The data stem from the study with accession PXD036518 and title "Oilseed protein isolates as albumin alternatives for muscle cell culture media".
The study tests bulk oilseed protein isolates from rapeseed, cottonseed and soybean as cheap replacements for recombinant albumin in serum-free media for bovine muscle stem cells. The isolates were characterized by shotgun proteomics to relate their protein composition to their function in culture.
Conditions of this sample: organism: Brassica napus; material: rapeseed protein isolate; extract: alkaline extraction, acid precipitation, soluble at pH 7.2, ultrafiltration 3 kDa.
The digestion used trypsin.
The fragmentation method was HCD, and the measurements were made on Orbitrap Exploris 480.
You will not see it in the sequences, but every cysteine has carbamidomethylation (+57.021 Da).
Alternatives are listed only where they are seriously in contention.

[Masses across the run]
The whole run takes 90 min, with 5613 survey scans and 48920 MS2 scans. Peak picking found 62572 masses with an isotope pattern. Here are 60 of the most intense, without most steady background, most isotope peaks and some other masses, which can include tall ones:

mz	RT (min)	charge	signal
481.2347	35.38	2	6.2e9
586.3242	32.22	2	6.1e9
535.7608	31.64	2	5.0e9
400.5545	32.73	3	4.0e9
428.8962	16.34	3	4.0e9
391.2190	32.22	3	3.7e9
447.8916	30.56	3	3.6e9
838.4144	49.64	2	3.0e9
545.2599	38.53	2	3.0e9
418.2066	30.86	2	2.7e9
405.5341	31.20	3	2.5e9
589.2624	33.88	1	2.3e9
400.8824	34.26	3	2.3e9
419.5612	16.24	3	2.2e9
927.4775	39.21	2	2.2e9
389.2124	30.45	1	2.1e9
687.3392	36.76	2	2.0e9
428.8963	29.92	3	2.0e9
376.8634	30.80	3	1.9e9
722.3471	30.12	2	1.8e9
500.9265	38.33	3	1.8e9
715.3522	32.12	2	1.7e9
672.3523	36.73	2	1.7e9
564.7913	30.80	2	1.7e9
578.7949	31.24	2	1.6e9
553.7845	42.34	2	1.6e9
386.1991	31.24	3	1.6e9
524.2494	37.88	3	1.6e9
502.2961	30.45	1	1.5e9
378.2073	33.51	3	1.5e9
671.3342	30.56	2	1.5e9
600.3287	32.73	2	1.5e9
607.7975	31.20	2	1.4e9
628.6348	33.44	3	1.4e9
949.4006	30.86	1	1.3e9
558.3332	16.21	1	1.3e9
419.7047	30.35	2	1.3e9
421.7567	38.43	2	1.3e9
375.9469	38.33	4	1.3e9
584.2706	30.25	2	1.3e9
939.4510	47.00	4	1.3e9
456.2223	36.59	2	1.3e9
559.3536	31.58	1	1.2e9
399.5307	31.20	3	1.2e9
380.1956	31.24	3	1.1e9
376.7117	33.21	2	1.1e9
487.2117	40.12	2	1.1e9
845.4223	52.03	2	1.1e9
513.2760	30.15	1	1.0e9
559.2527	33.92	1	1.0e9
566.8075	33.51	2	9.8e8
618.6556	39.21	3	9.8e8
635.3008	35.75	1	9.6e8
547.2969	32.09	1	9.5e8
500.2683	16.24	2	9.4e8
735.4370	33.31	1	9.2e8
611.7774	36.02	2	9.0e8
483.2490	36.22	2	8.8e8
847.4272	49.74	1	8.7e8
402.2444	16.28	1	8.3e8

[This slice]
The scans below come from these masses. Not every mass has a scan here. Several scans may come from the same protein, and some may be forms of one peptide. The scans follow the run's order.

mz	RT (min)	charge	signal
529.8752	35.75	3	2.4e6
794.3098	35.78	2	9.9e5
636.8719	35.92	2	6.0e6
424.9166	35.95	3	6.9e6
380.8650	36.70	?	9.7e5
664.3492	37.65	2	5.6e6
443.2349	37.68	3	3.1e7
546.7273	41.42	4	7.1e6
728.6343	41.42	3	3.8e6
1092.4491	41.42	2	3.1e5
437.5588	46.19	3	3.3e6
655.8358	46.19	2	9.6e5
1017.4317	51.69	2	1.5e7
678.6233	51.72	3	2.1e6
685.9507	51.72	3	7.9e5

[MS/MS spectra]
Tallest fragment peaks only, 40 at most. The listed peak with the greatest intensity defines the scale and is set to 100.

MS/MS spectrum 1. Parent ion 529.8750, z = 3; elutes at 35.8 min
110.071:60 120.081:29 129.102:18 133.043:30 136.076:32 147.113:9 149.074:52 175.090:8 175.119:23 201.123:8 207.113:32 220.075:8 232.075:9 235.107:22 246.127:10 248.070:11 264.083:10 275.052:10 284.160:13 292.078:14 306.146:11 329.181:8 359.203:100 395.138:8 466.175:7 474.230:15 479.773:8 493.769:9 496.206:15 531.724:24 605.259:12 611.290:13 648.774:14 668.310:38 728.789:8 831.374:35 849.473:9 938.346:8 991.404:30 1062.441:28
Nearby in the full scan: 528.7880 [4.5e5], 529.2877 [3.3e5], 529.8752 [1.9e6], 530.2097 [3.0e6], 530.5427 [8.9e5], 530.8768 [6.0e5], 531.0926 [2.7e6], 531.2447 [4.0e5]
Peak identities: 359.20 is y3, 110.07 is H immonium, 668.31 is y6, 831.37 is y7, 207.11 is int. SF-CO, 136.08 is Y immonium, 991.40 is y8, 133.04 is C(cam) immonium, 120.08 is F immonium, 1062.44 is y9, 531.72 is y9++, 175.12 is y1, 235.11 is int. SF, 474.23 is y4, 496.21 is y8++, 292.08 is b2, 648.77 is y11++, 611.29 is y5, 605.26 is y10++, 248.07 is int. CS, 306.15 is y5++, 264.08 is a2, 232.08 is int. AC, 220.08 is int. CS-CO, 395.14 is int. CSF, 728.79 is y12++, 466.18 is int. CSFA
Proposed peptide: MCSFACYGHDPSR - high

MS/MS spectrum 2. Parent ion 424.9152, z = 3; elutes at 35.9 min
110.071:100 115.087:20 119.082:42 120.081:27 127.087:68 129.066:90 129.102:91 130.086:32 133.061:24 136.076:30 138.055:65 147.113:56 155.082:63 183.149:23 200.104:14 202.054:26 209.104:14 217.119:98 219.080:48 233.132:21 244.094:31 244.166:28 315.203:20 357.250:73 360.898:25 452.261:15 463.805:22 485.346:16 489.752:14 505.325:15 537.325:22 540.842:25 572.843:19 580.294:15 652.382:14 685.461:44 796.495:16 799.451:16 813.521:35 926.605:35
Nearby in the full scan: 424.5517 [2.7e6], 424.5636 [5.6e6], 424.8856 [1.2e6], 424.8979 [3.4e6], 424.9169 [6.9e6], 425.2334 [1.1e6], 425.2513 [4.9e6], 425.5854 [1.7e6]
Peak identities: 129.10 is y1-H2O, 129.07 is b2, 357.25 is y3, 147.11 is y1, 685.46 is y6, 813.52 is y7, 926.61 is y8, 130.09 is y1-NH3, 540.84 is y10-CH4SO++, 537.33 is y9++, 463.81 is y8++, 572.84 is y10++, 485.35 is y4, 796.50 is y7-NH3, 505.33 is y9-CH4SO++, 200.10 is b3
Proposed peptide: GAAM(ox)LQSLKPIK - high

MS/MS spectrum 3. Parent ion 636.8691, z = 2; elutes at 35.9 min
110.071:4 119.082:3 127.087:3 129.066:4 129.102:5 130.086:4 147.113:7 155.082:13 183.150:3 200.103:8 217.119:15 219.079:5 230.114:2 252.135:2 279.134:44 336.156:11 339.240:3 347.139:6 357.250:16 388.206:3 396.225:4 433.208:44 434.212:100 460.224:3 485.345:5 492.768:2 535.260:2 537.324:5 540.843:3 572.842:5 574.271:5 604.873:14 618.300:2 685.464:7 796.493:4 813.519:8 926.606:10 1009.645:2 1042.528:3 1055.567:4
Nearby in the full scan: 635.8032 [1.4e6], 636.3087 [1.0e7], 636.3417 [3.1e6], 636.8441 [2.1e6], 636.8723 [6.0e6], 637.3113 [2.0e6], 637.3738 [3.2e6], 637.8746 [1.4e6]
Same neutral mass as scan 2, in a different charge state and at about the same time. Shared peaks include that scan's y1, y3, y4, y6, y7, y8, y9++ and y10++.
Peak identities: 357.25 is y3, 604.87 is precursor-CH4SO++, 926.61 is y8, 200.10 is b3, 813.52 is y7, 685.46 is y6, 147.11 is y1, 347.14 is b4, 572.84 is y10++, 129.10 is y1-H2O, 485.35 is y4, 537.32 is y9++, 130.09 is y1-NH3, 796.49 is y7-NH3, 396.23 is b5-CH4SO, 129.07 is b2, 540.84 is y10-CH4SO++, 460.22 is b5, 339.24 is y3-H2O, 1009.65 is y9-CH4SO
Proposed peptide: GAAM(ox)LQSLKPIK - high

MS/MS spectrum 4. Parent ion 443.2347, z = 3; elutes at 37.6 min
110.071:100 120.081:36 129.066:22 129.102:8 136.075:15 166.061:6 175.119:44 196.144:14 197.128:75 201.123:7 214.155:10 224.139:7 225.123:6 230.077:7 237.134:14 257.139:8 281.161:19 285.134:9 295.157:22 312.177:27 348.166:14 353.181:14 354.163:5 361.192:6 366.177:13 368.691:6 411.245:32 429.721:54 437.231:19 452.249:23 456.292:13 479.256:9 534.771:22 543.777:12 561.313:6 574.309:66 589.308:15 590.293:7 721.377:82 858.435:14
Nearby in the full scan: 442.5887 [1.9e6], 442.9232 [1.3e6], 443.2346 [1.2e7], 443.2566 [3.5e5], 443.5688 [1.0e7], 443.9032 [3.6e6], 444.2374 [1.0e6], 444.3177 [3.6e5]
Peak identities: 110.07 is H immonium, 721.38 is y5, 574.31 is y4, 429.72 is y6++, 175.12 is y1, 120.08 is F immonium, 411.25 is y3, 312.18 is y2, 452.25 is b4-H2O, 534.77 is y8-H2O++, 295.16 is b5-H2O++, 437.23 is precursor-H2O+++, 136.08 is Y immonium, 589.31 is b5-H2O, 353.18 is b3-H2O, 348.17 is int. EVH-H2O, 237.13 is int. VH, 858.44 is y6, 366.18 is int. EVH, 543.78 is y8++, 214.16 is a2, 285.13 is int. HF, 479.26 is y7++, 257.14 is int. HF-CO, 590.29 is b5-NH3, 224.14 is b2-H2O, 225.12 is b2-NH3, 368.69 is b6-H2O++, 361.19 is y5++, 354.16 is b3-NH3
Proposed peptide: QIEVHFYVHR - high

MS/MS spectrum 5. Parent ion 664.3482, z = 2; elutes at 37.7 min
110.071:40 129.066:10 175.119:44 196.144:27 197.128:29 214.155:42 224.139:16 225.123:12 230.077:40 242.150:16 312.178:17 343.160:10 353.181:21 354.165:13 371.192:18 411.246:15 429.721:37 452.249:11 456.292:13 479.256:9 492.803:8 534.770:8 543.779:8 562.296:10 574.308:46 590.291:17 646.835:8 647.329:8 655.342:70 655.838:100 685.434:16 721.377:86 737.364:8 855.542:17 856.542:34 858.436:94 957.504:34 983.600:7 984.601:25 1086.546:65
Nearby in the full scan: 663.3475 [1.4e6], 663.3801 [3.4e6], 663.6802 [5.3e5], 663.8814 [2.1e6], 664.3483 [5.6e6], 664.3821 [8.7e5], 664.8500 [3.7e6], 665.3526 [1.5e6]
The same neutral mass as scan 4, at another charge and at about the same time. Recurring here: scan 4's y2, y3, y4, y5, y6, y6++, y7++ and y8++.
Peak identities: 655.84 is precursor-NH3++, 858.44 is y6, 721.38 is y5, 655.34 is precursor-H2O++, 1086.55 is y8, 574.31 is y4, 175.12 is y1, 214.16 is a2, 110.07 is H immonium, 429.72 is y6++, 957.50 is y7, 353.18 is b3-H2O, 371.19 is b3, 590.29 is b5-NH3, 312.18 is y2, 224.14 is b2-H2O, 242.15 is b2, 411.25 is y3, 354.17 is b3-NH3, 225.12 is b2-NH3, 452.25 is b4-H2O, 479.26 is y7++, 534.77 is y8-H2O++, 737.36 is b6-NH3, 543.78 is y8++
Proposed peptide: QIEVHFYVHR - high

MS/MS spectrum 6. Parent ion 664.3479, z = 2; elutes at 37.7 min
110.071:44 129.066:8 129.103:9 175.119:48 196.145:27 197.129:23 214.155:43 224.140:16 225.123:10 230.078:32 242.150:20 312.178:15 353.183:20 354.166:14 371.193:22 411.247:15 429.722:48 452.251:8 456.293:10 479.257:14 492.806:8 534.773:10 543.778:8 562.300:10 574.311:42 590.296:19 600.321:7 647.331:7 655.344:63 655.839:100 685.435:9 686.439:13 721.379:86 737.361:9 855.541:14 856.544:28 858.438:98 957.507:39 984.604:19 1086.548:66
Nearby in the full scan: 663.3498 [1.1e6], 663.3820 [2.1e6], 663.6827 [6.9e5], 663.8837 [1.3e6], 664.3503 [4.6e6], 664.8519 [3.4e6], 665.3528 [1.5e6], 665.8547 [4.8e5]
Same precursor as scan 5 and at about the same time. Recurring here: scan 5's y4, y5, y6, y6++, y7, y7++, y8 and y8++.
Peak identities: 655.84 is precursor-NH3++, 858.44 is y6, 721.38 is y5, 1086.55 is y8, 655.34 is precursor-H2O++, 175.12 is y1, 429.72 is y6++, 110.07 is H immonium, 214.16 is a2, 574.31 is y4, 957.51 is y7, 371.19 is b3, 353.18 is b3-H2O, 242.15 is b2, 590.30 is b5-NH3, 224.14 is b2-H2O, 312.18 is y2, 411.25 is y3, 354.17 is b3-NH3, 479.26 is y7++, 225.12 is b2-NH3, 534.77 is y8-H2O++, 737.36 is b6-NH3, 543.78 is y8++, 452.25 is b4-H2O, 600.32 is y9++
Proposed peptide: QIEVHFYVHR - high

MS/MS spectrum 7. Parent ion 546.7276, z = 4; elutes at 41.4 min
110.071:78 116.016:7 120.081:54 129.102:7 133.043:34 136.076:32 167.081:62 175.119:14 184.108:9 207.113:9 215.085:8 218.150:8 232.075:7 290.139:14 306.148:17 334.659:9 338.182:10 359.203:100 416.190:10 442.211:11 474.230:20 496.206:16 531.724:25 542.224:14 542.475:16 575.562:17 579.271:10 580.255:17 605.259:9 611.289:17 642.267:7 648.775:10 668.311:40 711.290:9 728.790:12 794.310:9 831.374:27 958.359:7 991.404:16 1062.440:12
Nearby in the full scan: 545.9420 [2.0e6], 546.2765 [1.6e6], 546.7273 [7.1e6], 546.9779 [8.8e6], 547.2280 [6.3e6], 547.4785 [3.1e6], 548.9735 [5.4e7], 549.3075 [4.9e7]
Compared with scan 1, this peptide measures about 596.28 Da heavier. The peaks in common include scan 1's y7, y8, y8++, y9, y9++, y10++, y11++ and y12++.
Peak identities: 359.20 is y3, 110.07 is H immonium, 120.08 is F immonium, 668.31 is y6, 133.04 is C(cam) immonium, 136.08 is Y immonium, 831.37 is y7, 531.72 is y9++, 474.23 is y4, 575.56 is y14+++, 611.29 is y5, 580.26 is b5-NH3, 306.15 is y5++, 496.21 is y8++, 542.48 is precursor-NH3++++, 991.40 is y8, 290.14 is b5-H2O++, 175.12 is y1, 542.22 is precursor-H2O++++, 728.79 is y12++, 1062.44 is y9, 442.21 is b4-H2O, 648.78 is y11++, 416.19 is y7++, 579.27 is b5-H2O, 338.18 is int. SLH, 794.31 is y13++, 711.29 is b6-NH3, 605.26 is y10++, 334.66 is y6++, 958.36 is b8-NH3, 642.27 is y16+++, 232.08 is int. AC
Proposed peptide: QMSLHMCSFACYGHDPSR - high

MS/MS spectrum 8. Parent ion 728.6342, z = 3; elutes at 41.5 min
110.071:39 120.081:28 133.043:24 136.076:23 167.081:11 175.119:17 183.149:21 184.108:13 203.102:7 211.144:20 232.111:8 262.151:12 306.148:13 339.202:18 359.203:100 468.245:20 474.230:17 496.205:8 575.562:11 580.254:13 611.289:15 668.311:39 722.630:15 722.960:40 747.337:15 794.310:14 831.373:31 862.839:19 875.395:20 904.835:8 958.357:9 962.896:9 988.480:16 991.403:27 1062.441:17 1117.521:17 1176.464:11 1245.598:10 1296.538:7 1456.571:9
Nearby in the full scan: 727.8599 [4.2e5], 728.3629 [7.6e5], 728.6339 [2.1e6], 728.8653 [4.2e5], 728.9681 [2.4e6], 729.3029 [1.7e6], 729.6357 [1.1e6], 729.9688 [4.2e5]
The same neutral mass as scan 7, in a different charge state and at about the same time. Shared peaks include that scan's y5, y5++, y6, y7, y8, y8++, y9 and y13++.
Peak identities: 359.20 is y3, 722.96 is precursor-NH3+++, 668.31 is y6, 110.07 is H immonium, 831.37 is y7, 120.08 is F immonium, 991.40 is y8, 133.04 is C(cam) immonium, 136.08 is Y immonium, 862.84 is y14++, 474.23 is y4, 175.12 is y1, 1062.44 is y9, 611.29 is y5, 722.63 is precursor-H2O+++, 794.31 is y13++, 306.15 is y5++, 580.25 is b5-NH3, 262.15 is y2, 1176.46 is b10-NH3, 962.90 is y16++, 958.36 is b8-NH3, 1456.57 is y12, 232.11 is a2, 496.21 is y8++, 904.84 is b15-NH3++, 1296.54 is y11
Proposed peptide: QMSLHMCSFACYGHDPSR - high

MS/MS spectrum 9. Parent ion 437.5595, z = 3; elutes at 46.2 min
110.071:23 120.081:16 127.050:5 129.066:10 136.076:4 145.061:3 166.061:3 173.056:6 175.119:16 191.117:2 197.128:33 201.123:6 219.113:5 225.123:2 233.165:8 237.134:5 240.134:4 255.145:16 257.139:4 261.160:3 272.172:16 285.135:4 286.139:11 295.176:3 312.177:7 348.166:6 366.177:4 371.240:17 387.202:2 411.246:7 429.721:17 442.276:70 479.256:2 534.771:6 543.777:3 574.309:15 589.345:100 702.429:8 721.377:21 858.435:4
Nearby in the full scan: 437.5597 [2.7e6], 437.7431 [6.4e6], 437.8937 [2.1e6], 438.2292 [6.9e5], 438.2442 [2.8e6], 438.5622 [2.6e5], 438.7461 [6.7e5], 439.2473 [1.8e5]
Compared with scan 6, this peptide measures about 17.02 Da lighter. Shared peaks include scan 6's y2, y3, y4, y5, y6, y6++, y7++ and y8++. Shifted by that mass: scan 6's b2 to 225.12.
Peak identities: 197.13 is a2, 110.07 is H immonium, 721.38 is y5, 429.72 is y6++, 175.12 is y1, 120.08 is F immonium, 574.31 is y4, 312.18 is y2, 411.25 is y3, 348.17 is int. EVH-H2O, 534.77 is y8-H2O++, 136.08 is Y immonium, 366.18 is int. EVH, 858.44 is y6, 543.78 is y8++, 479.26 is y7++, 225.12 is b2
Proposed peptide: (pyro)-QIEVHFYVHR - high
Likely interfering peptide: GDIFAVPR/2 at m/z 437.74, with 173.06 is b2, 272.17 is y2, 286.14 is b3, 371.24 is y3, 442.28 is y4, 589.35 is y5, 702.43 is y6

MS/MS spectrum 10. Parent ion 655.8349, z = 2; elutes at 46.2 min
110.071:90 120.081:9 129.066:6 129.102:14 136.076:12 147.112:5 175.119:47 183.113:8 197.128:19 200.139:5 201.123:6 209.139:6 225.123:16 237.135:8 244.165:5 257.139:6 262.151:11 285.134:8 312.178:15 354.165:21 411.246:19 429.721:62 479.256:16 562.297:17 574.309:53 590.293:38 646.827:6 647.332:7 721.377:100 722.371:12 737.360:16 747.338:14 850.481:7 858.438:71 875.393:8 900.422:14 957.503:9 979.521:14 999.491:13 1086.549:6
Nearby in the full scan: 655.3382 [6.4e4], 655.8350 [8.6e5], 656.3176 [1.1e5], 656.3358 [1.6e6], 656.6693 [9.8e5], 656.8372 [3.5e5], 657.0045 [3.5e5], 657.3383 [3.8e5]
Same neutral mass as scan 9, in a different charge state and at about the same time. The peaks in common include that scan's y1, y2, y3, y4, y5, y6, y6++ and y7++.
Peak identities: 721.38 is y5, 110.07 is H immonium, 858.44 is y6, 429.72 is y6++, 574.31 is y4, 175.12 is y1, 590.29 is b5, 354.17 is b3, 411.25 is y3, 197.13 is a2, 562.30 is a5, 225.12 is b2, 479.26 is y7++, 737.36 is b6, 312.18 is y2, 900.42 is b7, 999.49 is b8, 136.08 is Y immonium, 120.08 is F immonium, 957.50 is y7, 285.13 is int. HF, 237.14 is int. VH, 647.33 is precursor-H2O++ iso1, 209.14 is int. VH-CO, 257.14 is int. HF-CO, 646.83 is precursor-H2O++, 1086.55 is y8
Proposed peptide: (pyro)-QIEVHFYVHR - high

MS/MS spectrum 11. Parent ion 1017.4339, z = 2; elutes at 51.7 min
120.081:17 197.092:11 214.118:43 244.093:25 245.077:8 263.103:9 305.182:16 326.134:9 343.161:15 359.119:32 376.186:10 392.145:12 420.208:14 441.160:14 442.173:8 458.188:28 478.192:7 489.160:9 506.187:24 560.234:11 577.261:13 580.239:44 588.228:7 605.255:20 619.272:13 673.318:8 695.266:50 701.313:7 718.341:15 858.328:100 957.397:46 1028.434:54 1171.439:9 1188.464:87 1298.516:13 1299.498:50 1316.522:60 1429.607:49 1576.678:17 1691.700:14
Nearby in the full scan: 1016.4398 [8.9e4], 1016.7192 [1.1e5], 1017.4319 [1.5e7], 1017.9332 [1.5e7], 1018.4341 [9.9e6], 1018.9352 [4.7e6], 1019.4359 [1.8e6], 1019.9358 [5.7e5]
Peak identities: 858.33 is y7, 1188.46 is y10, 1316.52 is y11, 1028.43 is y9, 695.27 is y6, 1299.50 is y11-NH3, 1429.61 is y12, 957.40 is y8, 580.24 is y5, 214.12 is b2, 359.12 is int. NED, 458.19 is b4, 244.09 is int. NE, 506.19 is int. NEDF, 605.26 is b5, 1576.68 is y13, 120.08 is F immonium, 305.18 is y3, 343.16 is b3, 718.34 is b6, 441.16 is b4-NH3, 1691.70 is y14, 420.21 is y4, 577.26 is a5, 1298.52 is y11-H2O, 392.15 is int. EDF, 197.09 is b2-NH3, 376.19 is int. DFL, 1171.44 is y10-NH3, 263.10 is int. DF, 326.13 is b3-NH3, 245.08 is int. ED, 701.31 is b6-NH3, 588.23 is b5-NH3
Proposed peptide: VNEDFLQCAVYDCDSAK - high

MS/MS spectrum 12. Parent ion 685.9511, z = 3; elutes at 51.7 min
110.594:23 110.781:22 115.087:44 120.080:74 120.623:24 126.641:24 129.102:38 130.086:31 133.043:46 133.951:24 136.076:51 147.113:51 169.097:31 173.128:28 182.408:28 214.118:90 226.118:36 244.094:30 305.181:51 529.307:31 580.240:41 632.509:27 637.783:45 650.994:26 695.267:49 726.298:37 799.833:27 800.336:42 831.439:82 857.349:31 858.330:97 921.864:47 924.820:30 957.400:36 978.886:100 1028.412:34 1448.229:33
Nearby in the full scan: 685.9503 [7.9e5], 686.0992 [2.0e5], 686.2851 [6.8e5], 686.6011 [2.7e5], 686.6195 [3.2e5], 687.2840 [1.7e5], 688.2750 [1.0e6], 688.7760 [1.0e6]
Peak identities: -
Proposed peptide: unassigned

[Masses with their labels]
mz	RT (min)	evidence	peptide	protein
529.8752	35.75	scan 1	MCSFACYGHDPSR	BnaAnng05720D protein (A0A078HPD4)
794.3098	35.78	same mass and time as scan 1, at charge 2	MCSFACYGHDPSR	BnaAnng05720D protein (A0A078HPD4)
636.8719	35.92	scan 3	GAAM(ox)LQSLKPIK	BnaAnng05720D protein (A0A078HPD4)
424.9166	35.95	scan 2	GAAM(ox)LQSLKPIK	BnaAnng05720D protein (A0A078HPD4)
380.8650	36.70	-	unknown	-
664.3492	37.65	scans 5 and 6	QIEVHFYVHR	BnaAnng05720D protein (A0A078HPD4)
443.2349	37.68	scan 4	QIEVHFYVHR	BnaAnng05720D protein (A0A078HPD4)
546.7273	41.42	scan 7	QMSLHMCSFACYGHDPSR	BnaAnng05720D protein (A0A078HPD4)
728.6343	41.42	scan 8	QMSLHMCSFACYGHDPSR	BnaAnng05720D protein (A0A078HPD4)
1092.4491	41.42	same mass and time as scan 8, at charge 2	QMSLHMCSFACYGHDPSR	BnaAnng05720D protein (A0A078HPD4)
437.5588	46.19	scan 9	(pyro)-QIEVHFYVHR	BnaAnng05720D protein (A0A078HPD4)
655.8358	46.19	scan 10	(pyro)-QIEVHFYVHR	BnaAnng05720D protein (A0A078HPD4)
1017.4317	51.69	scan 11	VNEDFLQCAVYDCDSAK	BnaAnng05720D protein (A0A078HPD4)
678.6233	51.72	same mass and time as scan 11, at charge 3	VNEDFLQCAVYDCDSAK	BnaAnng05720D protein (A0A078HPD4)
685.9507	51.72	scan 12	unknown	-

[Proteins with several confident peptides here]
- Scans 1, 2, 3, 4, 5, 6, 7, 8, 9, 10 and 11: 5 peptides of BnaAnng05720D protein (BnaAnng05720D, A0A078HPD4). These scans cover residues 35-91 of its 246 residues.